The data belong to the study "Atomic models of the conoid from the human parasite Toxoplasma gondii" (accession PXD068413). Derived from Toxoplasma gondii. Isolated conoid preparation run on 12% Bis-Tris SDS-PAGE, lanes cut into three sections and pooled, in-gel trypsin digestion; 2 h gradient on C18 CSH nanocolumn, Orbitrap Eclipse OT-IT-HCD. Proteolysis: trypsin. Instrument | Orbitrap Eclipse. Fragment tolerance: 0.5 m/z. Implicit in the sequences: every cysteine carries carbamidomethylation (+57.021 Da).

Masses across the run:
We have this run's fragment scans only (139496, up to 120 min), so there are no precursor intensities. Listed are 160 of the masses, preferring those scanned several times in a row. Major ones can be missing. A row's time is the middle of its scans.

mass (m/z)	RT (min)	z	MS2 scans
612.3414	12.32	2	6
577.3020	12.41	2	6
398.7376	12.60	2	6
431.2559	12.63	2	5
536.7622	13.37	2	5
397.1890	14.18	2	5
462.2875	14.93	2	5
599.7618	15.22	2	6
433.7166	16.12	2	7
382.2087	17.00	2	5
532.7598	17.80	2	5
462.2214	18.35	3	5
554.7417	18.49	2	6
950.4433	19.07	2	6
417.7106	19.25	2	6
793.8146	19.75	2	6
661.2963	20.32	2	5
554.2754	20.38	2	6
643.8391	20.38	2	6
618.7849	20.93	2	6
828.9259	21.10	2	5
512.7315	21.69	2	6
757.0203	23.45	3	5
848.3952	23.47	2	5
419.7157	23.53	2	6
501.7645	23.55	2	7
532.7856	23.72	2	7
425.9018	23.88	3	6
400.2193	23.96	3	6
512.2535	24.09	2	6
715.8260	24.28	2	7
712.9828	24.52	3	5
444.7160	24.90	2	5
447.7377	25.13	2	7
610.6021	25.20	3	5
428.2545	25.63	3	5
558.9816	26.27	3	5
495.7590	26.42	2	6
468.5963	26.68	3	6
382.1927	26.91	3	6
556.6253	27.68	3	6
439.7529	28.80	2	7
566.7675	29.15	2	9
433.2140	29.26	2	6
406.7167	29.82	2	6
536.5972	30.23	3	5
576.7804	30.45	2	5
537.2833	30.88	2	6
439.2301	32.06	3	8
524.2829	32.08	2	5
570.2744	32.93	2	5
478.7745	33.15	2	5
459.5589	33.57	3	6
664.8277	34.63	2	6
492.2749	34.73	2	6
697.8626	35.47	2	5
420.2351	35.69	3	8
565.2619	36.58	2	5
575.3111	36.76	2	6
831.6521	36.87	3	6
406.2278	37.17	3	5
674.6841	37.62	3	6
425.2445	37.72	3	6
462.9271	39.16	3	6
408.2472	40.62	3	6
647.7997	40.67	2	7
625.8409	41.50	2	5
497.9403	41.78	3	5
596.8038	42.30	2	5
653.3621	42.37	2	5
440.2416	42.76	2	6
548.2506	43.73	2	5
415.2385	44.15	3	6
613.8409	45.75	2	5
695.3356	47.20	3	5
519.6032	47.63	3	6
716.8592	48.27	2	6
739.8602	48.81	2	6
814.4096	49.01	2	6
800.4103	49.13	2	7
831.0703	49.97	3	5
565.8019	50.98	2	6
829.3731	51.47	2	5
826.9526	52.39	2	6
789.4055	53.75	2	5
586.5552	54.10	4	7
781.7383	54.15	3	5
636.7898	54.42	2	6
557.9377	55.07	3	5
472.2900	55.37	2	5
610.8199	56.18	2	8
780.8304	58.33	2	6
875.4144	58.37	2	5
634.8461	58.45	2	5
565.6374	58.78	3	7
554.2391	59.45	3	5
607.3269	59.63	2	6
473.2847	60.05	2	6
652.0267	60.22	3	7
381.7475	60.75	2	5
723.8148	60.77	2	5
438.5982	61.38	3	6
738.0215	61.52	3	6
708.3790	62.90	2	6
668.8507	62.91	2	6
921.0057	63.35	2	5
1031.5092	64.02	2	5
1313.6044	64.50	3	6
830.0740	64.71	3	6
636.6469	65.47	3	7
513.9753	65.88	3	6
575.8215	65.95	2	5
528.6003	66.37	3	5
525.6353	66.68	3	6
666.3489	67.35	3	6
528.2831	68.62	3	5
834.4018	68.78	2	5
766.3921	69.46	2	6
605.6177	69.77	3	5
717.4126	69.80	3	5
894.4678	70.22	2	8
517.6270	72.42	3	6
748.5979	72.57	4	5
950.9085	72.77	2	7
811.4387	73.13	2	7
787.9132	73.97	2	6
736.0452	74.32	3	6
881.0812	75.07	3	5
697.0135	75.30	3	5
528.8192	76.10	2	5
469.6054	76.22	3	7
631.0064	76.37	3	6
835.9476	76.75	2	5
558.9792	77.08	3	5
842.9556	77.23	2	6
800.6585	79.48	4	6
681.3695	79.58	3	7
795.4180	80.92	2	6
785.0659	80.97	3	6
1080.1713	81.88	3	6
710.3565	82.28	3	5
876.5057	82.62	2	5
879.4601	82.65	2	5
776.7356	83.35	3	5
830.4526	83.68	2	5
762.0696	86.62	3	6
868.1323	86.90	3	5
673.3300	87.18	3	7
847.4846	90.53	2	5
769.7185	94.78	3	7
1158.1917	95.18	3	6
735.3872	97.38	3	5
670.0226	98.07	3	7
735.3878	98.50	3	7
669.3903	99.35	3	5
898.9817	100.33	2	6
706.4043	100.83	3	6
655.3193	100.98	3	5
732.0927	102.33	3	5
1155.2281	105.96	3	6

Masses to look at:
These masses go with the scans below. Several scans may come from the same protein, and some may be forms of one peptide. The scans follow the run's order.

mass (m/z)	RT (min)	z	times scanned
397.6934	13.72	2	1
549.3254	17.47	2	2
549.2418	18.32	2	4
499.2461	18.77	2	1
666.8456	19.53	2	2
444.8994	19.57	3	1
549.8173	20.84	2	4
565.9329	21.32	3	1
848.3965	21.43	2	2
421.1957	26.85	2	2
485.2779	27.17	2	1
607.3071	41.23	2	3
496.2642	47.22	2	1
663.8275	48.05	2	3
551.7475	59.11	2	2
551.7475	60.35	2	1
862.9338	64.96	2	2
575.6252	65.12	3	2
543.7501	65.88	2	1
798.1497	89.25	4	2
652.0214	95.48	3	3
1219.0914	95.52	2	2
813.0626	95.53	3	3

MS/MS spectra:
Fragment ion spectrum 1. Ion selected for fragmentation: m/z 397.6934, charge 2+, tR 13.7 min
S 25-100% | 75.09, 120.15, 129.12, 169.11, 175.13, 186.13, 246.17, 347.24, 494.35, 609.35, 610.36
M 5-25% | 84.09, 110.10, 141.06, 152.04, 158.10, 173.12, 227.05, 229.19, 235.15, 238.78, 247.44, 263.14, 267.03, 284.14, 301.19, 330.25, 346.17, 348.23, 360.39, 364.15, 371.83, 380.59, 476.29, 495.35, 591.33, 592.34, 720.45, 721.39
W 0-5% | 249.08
Peak annotations:
y1 +R	175.13
y2 +A	246.17
y3 +T	347.24
y4 +F	494.35
y5 +D	609.35
b2 +GQ	186.13
b3 +D	301.19
y2-NH3	229.19
y3-NH3	330.25
y4-H2O	476.29
y4-H2O(2+)	238.78
y5-H2O	591.33
y6-NH3	720.45
y6-H2O(2+)	360.39
b2-NH3	169.11
b3-NH3	284.14
a2 or y1-NH3	158.10
Imm-F	120.15
y4 isotope	495.35
y5 isotope	610.36
y6-NH3 isotope	721.39
Best match: GQDFTAR
Probability: 99%

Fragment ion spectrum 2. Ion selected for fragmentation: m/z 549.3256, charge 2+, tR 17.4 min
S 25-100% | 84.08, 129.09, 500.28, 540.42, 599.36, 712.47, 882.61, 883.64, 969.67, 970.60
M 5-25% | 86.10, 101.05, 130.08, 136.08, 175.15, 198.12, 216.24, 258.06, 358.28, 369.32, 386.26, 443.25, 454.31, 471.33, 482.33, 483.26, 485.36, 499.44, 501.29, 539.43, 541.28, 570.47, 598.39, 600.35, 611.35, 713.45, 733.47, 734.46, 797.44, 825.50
Peak annotations:
y1 +R	175.15
y4 +PNG	443.25
y5 +G	500.28
y6 +V	599.36
y7 +I	712.47
y8 +L	825.50
y9 +G	882.61
y10 +S	969.67
y10(2+)	485.36
b2 +KS	216.24
b4 +GL	386.26
b5 +I	499.44
b6 +V	598.39
y5-NH3	483.26
b2-H2O	198.12
b4-NH3	369.32
b5-NH3	482.33
a1	101.05
a4	358.28
a5	471.33
a6	570.47
precursor-H2O(2+)	540.42
Imm-L/I	86.10
y5 isotope	501.29
y6 isotope	600.35
y7 isotope	713.45
y9 isotope	883.64
y10 isotope	970.60
Best match: KSGLIVGPNGR
Probability: 99%

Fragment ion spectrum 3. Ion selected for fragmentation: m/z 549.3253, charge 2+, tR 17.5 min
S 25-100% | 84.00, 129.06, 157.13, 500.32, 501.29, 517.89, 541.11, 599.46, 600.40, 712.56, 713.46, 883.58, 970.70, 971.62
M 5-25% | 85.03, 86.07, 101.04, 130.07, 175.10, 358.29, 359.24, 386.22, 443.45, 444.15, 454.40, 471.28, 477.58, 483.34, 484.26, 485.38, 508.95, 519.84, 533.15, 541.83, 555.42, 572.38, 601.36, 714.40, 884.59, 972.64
The same precursor as scan 2 and at about the same time. The peaks in common include that scan's b4, y1, y4, y5, y6 and y7.
Peak annotations:
y1 +R	175.10
y4 +PNG	443.45
y5 +G	500.32
y6 +V	599.46
y7 +I	712.56
b4	386.22
y1-H2O	157.13
y5-NH3	483.34
a1	101.04
a4	358.29
Imm-L/I	86.07
Best match: KSGLIVGPNGR
Probability: 99%

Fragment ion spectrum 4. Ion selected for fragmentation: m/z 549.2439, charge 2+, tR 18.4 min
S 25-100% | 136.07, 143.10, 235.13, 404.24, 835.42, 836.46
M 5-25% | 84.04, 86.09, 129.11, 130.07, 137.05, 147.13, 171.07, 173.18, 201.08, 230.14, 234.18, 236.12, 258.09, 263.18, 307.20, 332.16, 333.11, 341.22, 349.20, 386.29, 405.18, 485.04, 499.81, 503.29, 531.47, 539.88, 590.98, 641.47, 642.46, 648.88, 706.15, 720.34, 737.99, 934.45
Peak annotations:
y1 +K	147.13
y2 +C	307.20
y3 +P	404.24
y4 +V	503.29
y5(2+) +C	332.16
y6 +G	720.34
y7 +D	835.42
y8 +V	934.45
b2 +YV	263.18
y1-H2O	129.11
y3-H2O	386.29
a2	235.13
y3 isotope	405.18
y7 isotope	836.46
Best match: YVDGCVPCK
Probability: 99%

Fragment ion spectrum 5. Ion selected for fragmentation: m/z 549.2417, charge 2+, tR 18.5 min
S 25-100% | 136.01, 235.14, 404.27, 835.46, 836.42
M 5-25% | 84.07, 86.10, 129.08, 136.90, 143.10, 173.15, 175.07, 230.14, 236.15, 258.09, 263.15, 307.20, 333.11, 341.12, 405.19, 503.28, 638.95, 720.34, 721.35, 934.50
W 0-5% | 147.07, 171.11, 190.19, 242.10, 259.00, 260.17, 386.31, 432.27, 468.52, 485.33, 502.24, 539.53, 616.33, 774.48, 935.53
The same precursor as scan 4 and at about the same time. The peaks in common include that scan's b2, y1, y2, y3, y4, y6, y7 and y8.
Peak annotations:
y1 +K	147.07
y2 +C	307.20
y3 +P	404.27
y4 +V	503.28
y6 +GC	720.34
y7 +D	835.46
y8 +V	934.50
b2 +YV	263.15
y1-H2O	129.08
y3-H2O	386.31
y4-H2O	485.33
a2	235.14
y3 isotope	405.19
y6 isotope	721.35
y7 isotope	836.42
y8 isotope	935.53
Best match: YVDGCVPCK
Probability: 99%

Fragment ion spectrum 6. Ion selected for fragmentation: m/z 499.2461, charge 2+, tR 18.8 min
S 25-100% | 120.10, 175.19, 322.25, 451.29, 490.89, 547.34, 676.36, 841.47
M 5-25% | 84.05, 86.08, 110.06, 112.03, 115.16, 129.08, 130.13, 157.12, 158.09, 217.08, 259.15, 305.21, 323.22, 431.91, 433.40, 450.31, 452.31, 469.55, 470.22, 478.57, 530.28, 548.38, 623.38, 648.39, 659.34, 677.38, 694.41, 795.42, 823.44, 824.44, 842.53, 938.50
Peak annotations:
y1 +R	175.19
y2 +F	322.25
y3 +E	451.29
y5 +GD	623.38
y6 +A	694.41
y7 +F	841.47
b5	547.34
b6 +E	676.36
b7 +F	823.44
y1-H2O	157.12
y1-NH3	158.09
y2-NH3	305.21
b5-NH3	530.28
b6-NH3	659.34
a1	129.08
a6	648.39
a7	795.42
Imm-F	120.10
y3 isotope	452.31
b5 isotope	548.38
y7 isotope	842.53
Best match: RFAGDEFR
Probability: 99%

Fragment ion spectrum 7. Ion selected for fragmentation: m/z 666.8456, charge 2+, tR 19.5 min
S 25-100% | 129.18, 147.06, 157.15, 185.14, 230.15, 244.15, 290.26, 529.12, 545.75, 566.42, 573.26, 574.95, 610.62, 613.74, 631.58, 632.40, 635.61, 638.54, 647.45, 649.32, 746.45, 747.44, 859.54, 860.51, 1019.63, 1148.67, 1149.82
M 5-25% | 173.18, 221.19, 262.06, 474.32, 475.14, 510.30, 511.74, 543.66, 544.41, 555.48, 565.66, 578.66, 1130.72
Peak annotations:
y1 +K	147.06
y2 +P	244.15
y5 +ATK	544.41
y6 +S	631.58
y7 +D	746.45
y8 +L	859.54
y9 +C	1019.63
y9(2+)	510.30
y10 +E	1148.67
y10(2+)	574.95
y11(2+) +A	610.62
b2 +LA	185.14
b4 +EC	474.32
y1-H2O	129.18
y10-H2O	1130.72
a2	157.15
y6 isotope	632.40
y7 isotope	747.44
y10 isotope	1149.82
Best match: LAECLDSATKPK
Probability: 99%

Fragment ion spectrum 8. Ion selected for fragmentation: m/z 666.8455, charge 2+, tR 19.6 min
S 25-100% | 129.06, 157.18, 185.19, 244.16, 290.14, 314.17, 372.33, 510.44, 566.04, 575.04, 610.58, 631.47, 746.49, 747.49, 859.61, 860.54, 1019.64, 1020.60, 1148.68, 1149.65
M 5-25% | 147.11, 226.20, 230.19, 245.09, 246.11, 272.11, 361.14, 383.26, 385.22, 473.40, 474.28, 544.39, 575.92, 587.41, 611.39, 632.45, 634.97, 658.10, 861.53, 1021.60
Same precursor as scan 7 and at about the same time. The peaks in common include that scan's y6, y7, y8, y9, y9(2+), y10, y10(2+) and y11(2+).
Peak annotations:
y1 +K	147.11
y2 +P	244.16
y3 +K	372.33
y4 +T	473.40
y5 +A	544.39
y6 +S	631.47
y7 +D	746.49
y8 +L	859.61
y9 +C	1019.64
y9(2+)	510.44
y10 +E	1148.68
y10(2+)	575.04
y11(2+) +A	610.58
b2 +LA	185.19
b3 +E	314.17
b4 +C	474.28
b5 +L	587.41
y2-H2O	226.20
a2	157.18
precursor-H2O(2+)	658.10
y6 isotope	632.45
y7 isotope	747.49
y9 isotope	1020.60
y10 isotope	1149.65
Best match: LAECLDSATKPK
Probability: 99%

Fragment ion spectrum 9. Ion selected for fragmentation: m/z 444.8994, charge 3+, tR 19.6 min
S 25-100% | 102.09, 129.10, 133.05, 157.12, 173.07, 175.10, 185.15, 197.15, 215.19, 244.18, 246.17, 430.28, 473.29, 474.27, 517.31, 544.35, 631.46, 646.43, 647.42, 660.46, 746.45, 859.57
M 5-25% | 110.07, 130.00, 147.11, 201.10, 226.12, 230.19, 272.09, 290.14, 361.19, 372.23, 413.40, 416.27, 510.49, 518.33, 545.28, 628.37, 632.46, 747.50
Same neutral mass as scan 8, at another charge and at about the same time. Shared peaks include scan 8's y2, y3, y4, y5, y6, y7, y8 and y9(2+).
Peak annotations:
y1 +K	147.11
y2 +P	244.18
y3 +K	372.23
y4 +T	473.29
y5 +A	544.35
y6 +S	631.46
y7 +D	746.45
y8 +L	859.57
y8(2+)	430.28
y9(2+) +C	510.49
b2 +LA	185.15
b4 +EC	474.27
y1-H2O	129.10
y2-H2O	226.12
a2	157.12
y6 isotope	632.46
y7 isotope	747.50
Best match: LAECLDSATKPK
Probability: 99%

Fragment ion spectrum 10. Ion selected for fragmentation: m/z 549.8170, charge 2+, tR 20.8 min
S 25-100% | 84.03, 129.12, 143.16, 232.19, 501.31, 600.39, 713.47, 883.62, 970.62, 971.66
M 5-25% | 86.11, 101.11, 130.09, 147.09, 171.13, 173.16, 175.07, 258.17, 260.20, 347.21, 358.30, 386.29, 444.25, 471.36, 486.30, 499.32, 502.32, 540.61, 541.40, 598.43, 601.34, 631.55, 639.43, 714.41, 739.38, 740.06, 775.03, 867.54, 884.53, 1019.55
Against scan 2, the neutral mass is about 0.98 Da heavier. Recurring here: scan 2's b4, b5, b6 and y1.
Peak annotations:
y1 +R	175.07
y2 +G	232.19
y3 +N(+0.98)	347.21
y4 +P	444.25
y5 +G	501.31
y6 +V	600.39
y7 +I	713.47
y9 +GL	883.62
y10 +S	970.62
b4	386.29
b5 +I	499.32
b6 +V	598.43
b9 +GPN(+0.98)	867.54
a1	101.11
a4	358.30
a5	471.36
Imm-L/I	86.11
y5 isotope	502.32
y6 isotope	601.34
y7 isotope	714.41
y9 isotope	884.53
y10 isotope	971.66
Best match: KSGLIVGPN(+0.98)GR
Probability: 99%

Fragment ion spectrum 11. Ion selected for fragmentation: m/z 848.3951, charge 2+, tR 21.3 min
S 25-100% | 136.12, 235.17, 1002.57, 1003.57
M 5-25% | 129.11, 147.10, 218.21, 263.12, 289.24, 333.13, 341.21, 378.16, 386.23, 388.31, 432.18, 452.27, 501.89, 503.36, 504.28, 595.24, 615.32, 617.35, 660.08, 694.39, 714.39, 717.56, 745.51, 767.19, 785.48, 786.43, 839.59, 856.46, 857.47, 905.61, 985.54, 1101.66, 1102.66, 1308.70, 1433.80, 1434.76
Compared with scan 4, this peptide measures about 598.30 Da heavier. Recurring here: scan 4's b2 and y1. Moved by the same mass: scan 4's y2 to 905.61 (y8 here), y3 to 1002.57 (y9 here), y4 to 1101.66 (y10 here), y7 to 1433.80 (y13 here).
Peak annotations:
y1 +K	147.10
y2 +A	218.21
y3 +A	289.24
y4 +V	388.31
y5 +D	503.36
y6 +N	617.35
y7 +K	745.51
y8 +C	905.61
y9 +P	1002.57
y9(2+)	501.89
y10 +V	1101.66
y12(2+) +GC	660.08
y13 +D	1433.80
y13(2+)	717.56
y14(2+) +V	767.19
b2 +YV	263.12
b3 +D	378.16
b5 +GC	595.24
b6 +V	694.39
b11	1308.70
y1-H2O	129.11
y9-NH3	985.54
a2	235.17
precursor-H2O(2+)	839.59
y9 isotope	1003.57
y10 isotope	1102.66
y13 isotope	1434.76
Best match: YVDGCVPCKNDVAAK
Probability: 99%

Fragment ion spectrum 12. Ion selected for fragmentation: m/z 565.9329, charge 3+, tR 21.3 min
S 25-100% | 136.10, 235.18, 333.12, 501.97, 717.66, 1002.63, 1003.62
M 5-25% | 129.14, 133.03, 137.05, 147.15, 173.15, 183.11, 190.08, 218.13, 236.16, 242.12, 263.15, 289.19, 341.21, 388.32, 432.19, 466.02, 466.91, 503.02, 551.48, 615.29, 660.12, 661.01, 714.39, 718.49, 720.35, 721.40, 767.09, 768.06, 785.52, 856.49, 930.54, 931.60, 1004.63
The same neutral mass as scan 11, at another charge and at about the same time. Shared peaks include that scan's y1, y2, y3, y4, y9, y9(2+), y12(2+) and y13(2+).
Peak annotations:
y1 +K	147.15
y2 +A	218.13
y3 +A	289.19
y4 +V	388.32
y9	1002.63
y9(2+)	501.97
y10(2+) +V	551.48
y12(2+) +GC	660.12
y13(2+) +D	717.66
b2 +YV	263.15
y1-H2O	129.14
a2	235.18
Imm-Y	136.10
y9 isotope	1003.62
Best match: YVDGCVPCKNDVAAK
Probability: 99%

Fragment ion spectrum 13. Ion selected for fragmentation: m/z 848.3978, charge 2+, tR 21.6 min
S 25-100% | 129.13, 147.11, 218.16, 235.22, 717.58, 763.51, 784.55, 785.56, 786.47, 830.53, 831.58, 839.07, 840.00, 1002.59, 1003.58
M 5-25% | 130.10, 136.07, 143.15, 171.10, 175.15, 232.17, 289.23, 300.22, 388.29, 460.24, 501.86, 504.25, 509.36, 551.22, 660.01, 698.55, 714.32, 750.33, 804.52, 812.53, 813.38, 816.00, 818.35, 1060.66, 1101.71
Same neutral mass as scan 12, at another charge and at about the same time. Recurring here: scan 12's y1, y2, y3, y4, y9, y9(2+), y12(2+) and y13(2+).
Peak annotations:
y1 +K	147.11
y2 +A	218.16
y3 +A	289.23
y4 +V	388.29
y9	1002.59
y9(2+)	501.86
y10 +V	1101.71
y12(2+) +GC	660.01
y13(2+) +D	717.58
y1-H2O	129.13
a2	235.22
precursor-H2O(2+)	839.07
y9 isotope	1003.58
Best match: YVDGCVPCKNDVAAK
Probability: 99%

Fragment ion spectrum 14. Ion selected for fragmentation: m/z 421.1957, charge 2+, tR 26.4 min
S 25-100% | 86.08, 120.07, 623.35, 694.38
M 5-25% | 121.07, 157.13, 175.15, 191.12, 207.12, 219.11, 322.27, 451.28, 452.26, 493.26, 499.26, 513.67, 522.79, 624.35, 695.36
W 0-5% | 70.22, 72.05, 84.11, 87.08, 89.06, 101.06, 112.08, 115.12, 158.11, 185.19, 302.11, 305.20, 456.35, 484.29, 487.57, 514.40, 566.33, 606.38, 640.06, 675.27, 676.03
Compared with scan 6, this peptide measures about 156.10 Da lighter. The peaks in common include that scan's y1, y2, y3, y5 and y6.
Peak annotations:
y1 +R	175.15
y2 +F	322.27
y3 +E	451.28
y4 +D	566.33
y5 +G	623.35
y6 +A	694.38
b2 +FA	219.11
y1-H2O	157.13
y2-NH3	305.20
y5-NH3	606.38
a2	191.12
y5 isotope	624.35
y6 isotope	695.36
Best match: FAGDEFR
Probability: 99%

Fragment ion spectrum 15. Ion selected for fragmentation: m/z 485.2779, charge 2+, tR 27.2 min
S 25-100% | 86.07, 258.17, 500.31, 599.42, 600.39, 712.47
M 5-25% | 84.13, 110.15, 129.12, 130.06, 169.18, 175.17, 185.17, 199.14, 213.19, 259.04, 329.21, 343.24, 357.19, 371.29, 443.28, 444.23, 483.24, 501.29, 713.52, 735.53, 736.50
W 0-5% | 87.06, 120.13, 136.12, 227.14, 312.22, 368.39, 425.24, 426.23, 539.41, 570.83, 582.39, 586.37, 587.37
Compared with scan 3, the neutral mass is about 128.09 Da lighter. Shared peaks include that scan's y1, y4, y5, y6 and y7. Shifted by that mass: that scan's b4 to 258.17 (b3 here).
Peak annotations:
y1 +R	175.17
y4 +PNG	443.28
y5 +G	500.31
y6 +V	599.42
y7 +I	712.47
y7(2+)	357.19
b3 +SGL	258.17
b4 +I	371.29
y3-NH3	329.21
y4-H2O	425.24
y4-NH3	426.23
y5-NH3	483.24
y6-NH3	582.39
a4	343.24
Imm-L/I	86.07
y4 isotope	444.23
y5 isotope	501.29
y6 isotope	600.39
y7 isotope	713.52
Best match: SGLIVGPNGR
Probability: 99%

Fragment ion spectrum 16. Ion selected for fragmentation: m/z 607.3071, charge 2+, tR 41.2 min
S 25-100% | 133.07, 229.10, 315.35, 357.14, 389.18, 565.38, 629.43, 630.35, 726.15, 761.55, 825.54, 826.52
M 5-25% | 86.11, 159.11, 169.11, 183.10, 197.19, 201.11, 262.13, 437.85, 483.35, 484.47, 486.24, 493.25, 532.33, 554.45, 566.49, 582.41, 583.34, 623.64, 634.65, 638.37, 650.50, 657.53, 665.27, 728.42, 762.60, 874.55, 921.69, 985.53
Peak annotations:
y4	532.33
y5 +P	629.43
y5(2+)	315.35
y6 +V	728.42
y7 +P	825.54
y8 +C	985.53
y8(2+)	493.25
b2 +VE	229.10
b3 +C	389.18
b4 +P	486.24
a2	201.11
Imm-L/I	86.11
y5 isotope	630.35
y7 isotope	826.52
Best match: VECPVPPM(+15.99)LR
Probability: 99%

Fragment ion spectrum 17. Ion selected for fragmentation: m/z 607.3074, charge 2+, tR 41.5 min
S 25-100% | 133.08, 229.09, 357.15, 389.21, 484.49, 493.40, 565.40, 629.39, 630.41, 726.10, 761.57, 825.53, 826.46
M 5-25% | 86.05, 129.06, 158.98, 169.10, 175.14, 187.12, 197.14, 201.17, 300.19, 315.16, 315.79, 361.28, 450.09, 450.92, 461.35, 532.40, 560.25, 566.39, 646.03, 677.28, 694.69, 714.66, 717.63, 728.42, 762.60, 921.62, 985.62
The same precursor as scan 16 and at about the same time. The peaks in common include that scan's b3, y4, y5, y5(2+), y6, y7, y8 and y8(2+).
Peak annotations:
y1 +R	175.14
y4 +PM(+15.99)L	532.40
y5 +P	629.39
y5(2+)	315.16
y6 +V	728.42
y7 +P	825.53
y8 +C	985.62
y8(2+)	493.40
b2 +VE	229.09
b3 +C	389.21
a2	201.17
a3	361.28
Imm-L/I	86.05
y5 isotope	630.41
y7 isotope	826.46
Best match: VECPVPPM(+15.99)LR
Probability: 99%

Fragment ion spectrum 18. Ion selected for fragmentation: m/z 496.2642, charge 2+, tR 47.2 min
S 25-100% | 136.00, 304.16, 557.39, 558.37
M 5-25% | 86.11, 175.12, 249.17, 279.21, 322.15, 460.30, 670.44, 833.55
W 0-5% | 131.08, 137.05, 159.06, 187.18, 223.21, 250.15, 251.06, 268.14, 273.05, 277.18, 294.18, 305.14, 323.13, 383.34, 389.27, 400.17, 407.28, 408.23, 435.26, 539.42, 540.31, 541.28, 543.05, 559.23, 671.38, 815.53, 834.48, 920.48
Peak annotations:
y1 +R	175.12
y4 +GLD	460.30
y5 +P	557.39
y5(2+)	279.21
y6 +I	670.44
y7 +Y	833.55
b2 +AS	159.06
b3 +Y	322.15
b4 +I	435.26
y5-H2O	539.42
y5-NH3	540.31
b3-H2O	304.16
a2	131.08
a4	407.28
Imm-L/I	86.11
Imm-Y	136.00
y5-NH3 isotope	541.28
y5 isotope	558.37
y6 isotope	671.38
y7 isotope	834.48
Best match: ASYIPGLDR
Probability: 99%

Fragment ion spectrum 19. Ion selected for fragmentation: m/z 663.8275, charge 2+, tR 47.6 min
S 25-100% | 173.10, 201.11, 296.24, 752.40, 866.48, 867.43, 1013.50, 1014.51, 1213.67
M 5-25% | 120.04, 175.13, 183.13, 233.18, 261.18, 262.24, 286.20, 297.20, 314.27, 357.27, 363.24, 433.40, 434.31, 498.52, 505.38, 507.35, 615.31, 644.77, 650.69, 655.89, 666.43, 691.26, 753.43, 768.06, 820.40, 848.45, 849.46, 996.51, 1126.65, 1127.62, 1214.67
Peak annotations:
y1 +R	175.13
y2 +S	262.24
y3 +T	363.24
y4 +A	434.31
y5 +A	505.38
y7 +SC	752.40
y8 +N	866.48
y9 +F	1013.50
y9(2+)	507.35
y10 +L	1126.65
y11 +S	1213.67
b2 +IS	201.11
b3 +L	314.27
y8-H2O	848.45
y8-NH3	849.46
y9-NH3	996.51
b2-H2O	183.13
b3-H2O	296.24
a2	173.10
a3	286.20
a4	433.40
Imm-F	120.04
y7 isotope	753.43
y8 isotope	867.43
y9 isotope	1014.51
y10 isotope	1127.62
y11 isotope	1214.67
Best match: ISLFNSCAATSR
Probability: 99%

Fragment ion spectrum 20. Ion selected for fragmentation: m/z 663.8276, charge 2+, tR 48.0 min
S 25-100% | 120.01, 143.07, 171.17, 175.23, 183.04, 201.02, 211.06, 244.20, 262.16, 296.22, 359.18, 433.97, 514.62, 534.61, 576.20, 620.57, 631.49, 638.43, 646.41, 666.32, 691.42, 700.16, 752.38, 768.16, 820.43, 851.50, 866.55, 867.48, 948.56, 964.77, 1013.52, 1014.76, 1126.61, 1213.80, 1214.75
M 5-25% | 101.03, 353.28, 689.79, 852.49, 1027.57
The same precursor as scan 19 and at about the same time. Recurring here: scan 19's y1, y2, y7, y8, y9, y10 and y11.
Peak annotations:
y1 +R	175.23
y2 +S	262.16
y7	752.38
y8 +N	866.55
y8(2+)	433.97
y9 +F	1013.52
y10 +L	1126.61
y11 +S	1213.80
y2-H2O	244.20
b3-H2O	296.22
Imm-F	120.01
y8 isotope	867.48
Best match: ISLFNSCAATSR
Probability: 99%

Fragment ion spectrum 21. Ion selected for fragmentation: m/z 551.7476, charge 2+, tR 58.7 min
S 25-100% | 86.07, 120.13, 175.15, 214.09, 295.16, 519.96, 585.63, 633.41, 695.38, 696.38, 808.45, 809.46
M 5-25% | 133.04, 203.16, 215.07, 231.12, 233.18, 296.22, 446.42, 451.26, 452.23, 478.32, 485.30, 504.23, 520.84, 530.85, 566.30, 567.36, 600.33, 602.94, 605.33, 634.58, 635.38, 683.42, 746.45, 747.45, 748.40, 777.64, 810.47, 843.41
Peak annotations:
y1 +R	175.15
y3 +FE	451.26
y4 +D	566.30
y5 +E	695.38
y6 +I	808.45
y7(2+) +M(+15.99)	478.32
b2 +FM(+15.99)	295.16
Imm-L/I	86.07
y5 isotope	696.38
y6 isotope	809.46
Best match: FM(+15.99)IEDFER
Probability: 99%

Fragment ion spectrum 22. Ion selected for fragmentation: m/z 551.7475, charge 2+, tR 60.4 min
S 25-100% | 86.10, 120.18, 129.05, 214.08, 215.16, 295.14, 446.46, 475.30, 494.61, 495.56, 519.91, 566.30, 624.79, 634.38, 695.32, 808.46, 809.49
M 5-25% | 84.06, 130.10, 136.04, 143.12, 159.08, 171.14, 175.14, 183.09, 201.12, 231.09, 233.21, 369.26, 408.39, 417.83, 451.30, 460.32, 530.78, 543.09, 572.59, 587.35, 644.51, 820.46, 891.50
The same precursor as scan 21, but 2 min later. Recurring here: scan 21's b2, y1, y3, y4, y5 and y6.
Peak annotations:
y1 +R	175.14
y3 +FE	451.30
y4 +D	566.30
y5 +E	695.32
y6 +I	808.46
b2 +FM(+15.99)	295.14
b5-H2O	634.38
precursor-H2O(2+)	543.09
Imm-L/I	86.10
y6 isotope	809.49
Best match: FM(+15.99)IEDFER
Probability: 99%

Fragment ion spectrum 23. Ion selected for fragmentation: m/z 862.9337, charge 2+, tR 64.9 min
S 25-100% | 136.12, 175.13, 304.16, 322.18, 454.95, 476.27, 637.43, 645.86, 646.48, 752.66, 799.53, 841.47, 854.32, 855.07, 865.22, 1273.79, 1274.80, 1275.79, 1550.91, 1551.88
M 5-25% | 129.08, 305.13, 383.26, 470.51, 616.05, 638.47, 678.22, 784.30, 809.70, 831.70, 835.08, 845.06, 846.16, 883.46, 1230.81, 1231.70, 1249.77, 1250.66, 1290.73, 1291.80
Against scan 18, the neutral mass is about 733.34 Da heavier. Shared peaks include that scan's b3 and y1. Moved by the same mass, divided by the ion's charge: that scan's y5 to 1290.73 (y11 here), y5(2+) to 645.86 (y11(2+) here).
Peak annotations:
y1 +R	175.13
y2 +E	304.16
y4 +AT	476.27
y7(2+) +RFE	454.95
y11	1290.73
y11(2+)	645.86
y13(2+) +YI	784.30
b3 +ASY	322.18
b11	1249.77
b14 +ATE	1550.91
b8-H2O	799.53
b11-H2O	1231.70
precursor-H2O(2+)	854.32
Imm-Y	136.12
b11 isotope	1250.66
y11 isotope	1291.80
b14 isotope	1551.88
Best match: ASYIPGLDRFEATER
Probability: 99%

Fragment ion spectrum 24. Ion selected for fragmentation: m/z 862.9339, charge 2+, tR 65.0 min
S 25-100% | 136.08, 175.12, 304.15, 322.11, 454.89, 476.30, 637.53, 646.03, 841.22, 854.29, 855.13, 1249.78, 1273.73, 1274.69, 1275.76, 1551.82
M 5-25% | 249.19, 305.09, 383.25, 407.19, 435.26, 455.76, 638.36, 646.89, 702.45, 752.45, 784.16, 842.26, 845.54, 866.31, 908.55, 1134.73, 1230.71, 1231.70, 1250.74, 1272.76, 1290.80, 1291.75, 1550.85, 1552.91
Same precursor as scan 23 and at about the same time. The peaks in common include scan 23's b14, y1, y2, y4, y7(2+), y11, y11(2+) and y13(2+).
Peak annotations:
y1 +R	175.12
y2 +E	304.15
y4 +AT	476.30
y6 +FE	752.45
y7 +R	908.55
y7(2+)	454.89
y11	1290.80
y11(2+)	646.03
y13(2+) +YI	784.16
b3 +ASY	322.11
b4 +I	435.26
b7 +PGL	702.45
b11	1249.78
b14 +ATE	1550.85
y11-H2O	1272.76
y11-NH3	1273.73
a4	407.19
precursor-H2O(2+)	854.29
Imm-Y	136.08
b11 isotope	1250.74
y11-NH3 isotope	1274.69
y11 isotope	1291.75
b14 isotope	1551.82
Best match: ASYIPGLDRFEATER
Probability: 99%

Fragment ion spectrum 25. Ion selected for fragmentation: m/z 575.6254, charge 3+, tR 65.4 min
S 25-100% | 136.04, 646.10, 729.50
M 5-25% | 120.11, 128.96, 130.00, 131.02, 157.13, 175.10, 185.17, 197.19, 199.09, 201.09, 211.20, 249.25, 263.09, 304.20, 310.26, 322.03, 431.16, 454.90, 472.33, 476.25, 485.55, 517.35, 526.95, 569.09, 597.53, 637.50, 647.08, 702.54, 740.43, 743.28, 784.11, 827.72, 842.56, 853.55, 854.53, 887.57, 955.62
Same neutral mass as scan 24, in a different charge state and at about the same time. The peaks in common include scan 24's b3, y1, y2, y4, y7(2+), y11(2+) and y13(2+).
Peak annotations:
y1 +R	175.10
y2 +E	304.20
y4 +AT	476.25
y7(2+) +RFE	454.90
y9(2+) +LD	569.09
y10(2+) +G	597.53
y11(2+) +P	646.10
y11(3+)	431.16
y13(2+) +YI	784.11
y14(2+) +S	827.72
b3 +ASY	322.03
y1-H2O	157.13
Imm-F	120.11
Imm-Y	136.04
Best match: ASYIPGLDRFEATER
Probability: 99%

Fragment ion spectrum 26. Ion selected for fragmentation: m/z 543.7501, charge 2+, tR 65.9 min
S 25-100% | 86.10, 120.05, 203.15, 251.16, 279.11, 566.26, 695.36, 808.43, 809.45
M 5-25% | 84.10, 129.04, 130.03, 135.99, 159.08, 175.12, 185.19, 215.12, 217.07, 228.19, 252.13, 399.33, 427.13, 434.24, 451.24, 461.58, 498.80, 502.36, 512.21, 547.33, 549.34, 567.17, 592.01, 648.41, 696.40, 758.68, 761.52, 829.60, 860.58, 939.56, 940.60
Compared with scan 22, the neutral mass is about 15.99 Da lighter. Shared peaks include scan 22's y1, y3, y4, y5 and y6. Moved by the same mass: that scan's b2 to 279.11.
Peak annotations:
y1 +R	175.12
y3 +FE	451.24
y4 +D	566.26
y5 +E	695.36
y6 +I	808.43
y7 +M	939.56
b2 +FM	279.11
y3-NH3	434.24
y4-NH3	549.34
a2	251.16
Imm-L/I	86.10
y4 isotope	567.17
y5 isotope	696.40
y6 isotope	809.45
Best match: FMIEDFER
Probability: 99%

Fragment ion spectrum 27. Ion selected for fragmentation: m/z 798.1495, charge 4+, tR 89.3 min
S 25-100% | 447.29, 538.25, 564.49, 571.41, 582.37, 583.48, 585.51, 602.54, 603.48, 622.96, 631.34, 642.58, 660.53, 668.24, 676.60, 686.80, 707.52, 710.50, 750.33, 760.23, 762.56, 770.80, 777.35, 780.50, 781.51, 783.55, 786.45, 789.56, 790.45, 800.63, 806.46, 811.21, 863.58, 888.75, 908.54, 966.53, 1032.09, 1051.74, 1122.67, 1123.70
Peak annotations:
y4	447.29
y6 +M(+15.99)I	707.52
y7 +V	806.46
y8 +G	863.58
y10 +TS	1051.74
y11 +A	1122.67
b5	582.37
b9	908.54
b5 isotope	583.48
Best match: HETTLPATGPYTTADLDALVATSGVM(+15.99)IGTNR
Probability: 90%

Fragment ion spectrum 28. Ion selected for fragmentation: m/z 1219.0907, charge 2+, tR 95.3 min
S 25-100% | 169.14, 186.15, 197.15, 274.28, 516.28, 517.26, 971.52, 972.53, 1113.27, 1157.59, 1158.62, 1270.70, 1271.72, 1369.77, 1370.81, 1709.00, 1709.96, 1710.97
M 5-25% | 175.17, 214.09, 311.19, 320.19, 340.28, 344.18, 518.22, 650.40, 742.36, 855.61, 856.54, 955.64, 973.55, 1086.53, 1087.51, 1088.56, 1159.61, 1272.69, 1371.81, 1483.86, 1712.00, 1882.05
Peak annotations:
y1 +R	175.17
y2 +V	274.28
y5 +TCD	650.40
y8 +SAY	971.52
y9 +D	1086.53
y10 +A	1157.59
y11 +L	1270.70
y12 +V	1369.77
y13(2+) +I	742.36
y15 +PE	1709.00
b2 +NV	214.09
b3 +P	311.19
b9	955.64
b2-NH3	197.15
a2	186.15
Best match: NVPVFGDPEIVLADSAYTCDVR
Probability: 99%

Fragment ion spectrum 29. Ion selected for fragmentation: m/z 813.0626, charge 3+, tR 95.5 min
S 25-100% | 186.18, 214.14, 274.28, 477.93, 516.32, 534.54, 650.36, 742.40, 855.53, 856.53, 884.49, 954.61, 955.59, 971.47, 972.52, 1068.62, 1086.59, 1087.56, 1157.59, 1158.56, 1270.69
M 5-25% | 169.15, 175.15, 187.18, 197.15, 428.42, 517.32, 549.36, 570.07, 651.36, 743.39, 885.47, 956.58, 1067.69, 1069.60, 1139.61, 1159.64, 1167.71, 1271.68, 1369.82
The same neutral mass as scan 28, in a different charge state and at about the same time. Shared peaks include that scan's y1, y2, y5, y8, y9, y10, y11 and y12.
Peak annotations:
y1 +R	175.15
y2 +V	274.28
y4 +CD	549.36
y5 +T	650.36
y7 +AY	884.49
y8 +S	971.47
y9 +D	1086.59
y10 +A	1157.59
y11 +L	1270.69
y12 +V	1369.82
b2 +NV	214.14
b10	1068.62
b11 +V	1167.71
y10-H2O	1139.61
b2-NH3	197.15
a2	186.18
y5 isotope	651.36
y7 isotope	885.47
y8 isotope	972.52
b10 isotope	1069.60
y9 isotope	1087.56
y10 isotope	1158.56
y11 isotope	1271.68
Best match: NVPVFGDPEIVLADSAYTCDVR
Probability: 99%

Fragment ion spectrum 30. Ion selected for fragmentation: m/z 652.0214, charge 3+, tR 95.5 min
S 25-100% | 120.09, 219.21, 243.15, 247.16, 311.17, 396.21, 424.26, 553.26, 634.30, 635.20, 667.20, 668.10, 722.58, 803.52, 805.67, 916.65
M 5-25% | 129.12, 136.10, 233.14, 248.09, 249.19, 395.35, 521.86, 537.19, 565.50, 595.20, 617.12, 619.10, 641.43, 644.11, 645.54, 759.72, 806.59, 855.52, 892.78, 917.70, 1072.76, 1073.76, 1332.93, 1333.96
Peak annotations:
y3 +FTK	395.35
y5 +HI	645.54
y7 +SA	803.52
y8 +L	916.65
y10 +GV	1072.76
y12 +PY	1332.93
y12(2+)	667.20
b2 +VF	247.16
y1-H2O	129.12
y13-H2O(2+)	722.58
a2	219.21
y10(2+) or y14(3+)	537.19
Imm-F	120.09
Imm-Y	136.10
y12 isotope	1333.96
Best match: VFVFEPYGVLSAHIFTK
Probability: 99%

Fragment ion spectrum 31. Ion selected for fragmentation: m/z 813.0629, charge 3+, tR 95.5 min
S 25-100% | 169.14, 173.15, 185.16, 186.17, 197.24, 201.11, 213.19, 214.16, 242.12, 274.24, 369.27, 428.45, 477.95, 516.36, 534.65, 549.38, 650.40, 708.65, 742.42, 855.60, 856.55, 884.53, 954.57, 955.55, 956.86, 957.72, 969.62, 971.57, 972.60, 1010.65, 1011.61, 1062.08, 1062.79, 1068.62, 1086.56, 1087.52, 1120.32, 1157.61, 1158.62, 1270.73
Same neutral mass as scan 28, in a different charge state and at about the same time. The peaks in common include scan 28's b9, y2, y5, y8, y9, y10 and y11.
Peak annotations:
y2 +VR	274.24
y4 +CD	549.38
y5 +T	650.40
y7 +AY	884.53
y8 +S	971.57
y9 +D	1086.56
y10 +A	1157.61
y11 +L	1270.73
b9	955.55
b10 +I	1068.62
a2	186.17
y8 isotope	972.60
y9 isotope	1087.52
y10 isotope	1158.62
Best match: NVPVFGDPEIVLADSAYTCDVR
Probability: 99%

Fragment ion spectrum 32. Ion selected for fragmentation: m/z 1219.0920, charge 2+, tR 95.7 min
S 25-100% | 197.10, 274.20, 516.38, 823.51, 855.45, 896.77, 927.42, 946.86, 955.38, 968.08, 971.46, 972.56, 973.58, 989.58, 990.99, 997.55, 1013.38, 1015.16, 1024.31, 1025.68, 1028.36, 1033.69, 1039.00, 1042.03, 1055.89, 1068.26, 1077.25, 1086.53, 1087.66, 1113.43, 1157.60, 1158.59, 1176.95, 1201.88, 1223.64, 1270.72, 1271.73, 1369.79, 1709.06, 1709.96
Same neutral mass as scan 31, at another charge and at about the same time. The peaks in common include scan 31's b9, y2, y8, y9, y10 and y11.
Peak annotations:
y2 +VR	274.20
y8	971.46
y9 +D	1086.53
y10 +A	1157.60
y11 +L	1270.72
y12 +V	1369.79
y15 +PEI	1709.06
b9	955.38
b2-NH3	197.10
y8 isotope	972.56
y11 isotope	1271.73
y15 isotope	1709.96
Best match: NVPVFGDPEIVLADSAYTCDVR
Probability: 90%

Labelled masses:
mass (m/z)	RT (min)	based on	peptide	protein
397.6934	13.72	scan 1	GQDFTAR	Uncharacterized protein (A0A7J6K5A7)
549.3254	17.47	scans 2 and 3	KSGLIVGPNGR	Uncharacterized protein (A0A7J6K5A7)
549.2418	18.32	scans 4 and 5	YVDGCVPCK	Uncharacterized protein (A0A7J6K5A7)
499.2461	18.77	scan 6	RFAGDEFR	Uncharacterized protein (A0A7J6K5A7)
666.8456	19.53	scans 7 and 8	LAECLDSATKPK	Uncharacterized protein (A0A7J6K5A7)
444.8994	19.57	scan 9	LAECLDSATKPK	Uncharacterized protein (A0A7J6K5A7)
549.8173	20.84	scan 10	KSGLIVGPN(+0.98)GR	Uncharacterized protein (A0A7J6K5A7)
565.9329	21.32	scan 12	YVDGCVPCKNDVAAK	Uncharacterized protein (A0A7J6K5A7)
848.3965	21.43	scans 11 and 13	YVDGCVPCKNDVAAK	Uncharacterized protein (A0A7J6K5A7)
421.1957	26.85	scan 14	FAGDEFR	Uncharacterized protein (A0A7J6K5A7)
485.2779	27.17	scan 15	SGLIVGPNGR	Uncharacterized protein (A0A7J6K5A7)
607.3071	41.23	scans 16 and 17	VECPVPPM(+15.99)LR	Uncharacterized protein (A0A7J6K5A7)
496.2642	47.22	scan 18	ASYIPGLDR	Uncharacterized protein (A0A7J6K5A7)
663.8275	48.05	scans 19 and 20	ISLFNSCAATSR	Uncharacterized protein (A0A7J6K5A7)
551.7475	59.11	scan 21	FM(+15.99)IEDFER	Uncharacterized protein (A0A7J6K5A7)
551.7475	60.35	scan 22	FM(+15.99)IEDFER	Uncharacterized protein (A0A7J6K5A7)
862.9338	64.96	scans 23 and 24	ASYIPGLDRFEATER	Uncharacterized protein (A0A7J6K5A7)
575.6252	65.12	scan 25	ASYIPGLDRFEATER	Uncharacterized protein (A0A7J6K5A7)
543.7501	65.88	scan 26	FMIEDFER	Uncharacterized protein (A0A7J6K5A7)
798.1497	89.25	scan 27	HETTLPATGPYTTADLDALVATSGVM(+15.99)IGTNR	Uncharacterized protein (A0A7J6K5A7)
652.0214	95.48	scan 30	VFVFEPYGVLSAHIFTK	Uncharacterized protein (A0A7J6K5A7)
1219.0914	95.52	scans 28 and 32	NVPVFGDPEIVLADSAYTCDVR	Uncharacterized protein (A0A7J6K5A7)
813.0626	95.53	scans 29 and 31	NVPVFGDPEIVLADSAYTCDVR	Uncharacterized protein (A0A7J6K5A7)

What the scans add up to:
- Scans 1, 2, 3, 4, 5, 6, 7, 8, 9, 10, 11, 12, 13, 14, 15, 16, 17, 18, 19, 20, 21, 22, 23, 24, 25, 26, 27, 28, 29, 30, 31 and 32: 16 peptides of Uncharacterized protein (TGRH88_077910, A0A7J6K5A7). These scans cover residues 296-326, 334-344, 351-391, 398-409, 419-435, 468-482, 492-524 and 560-567 of its 674 residues.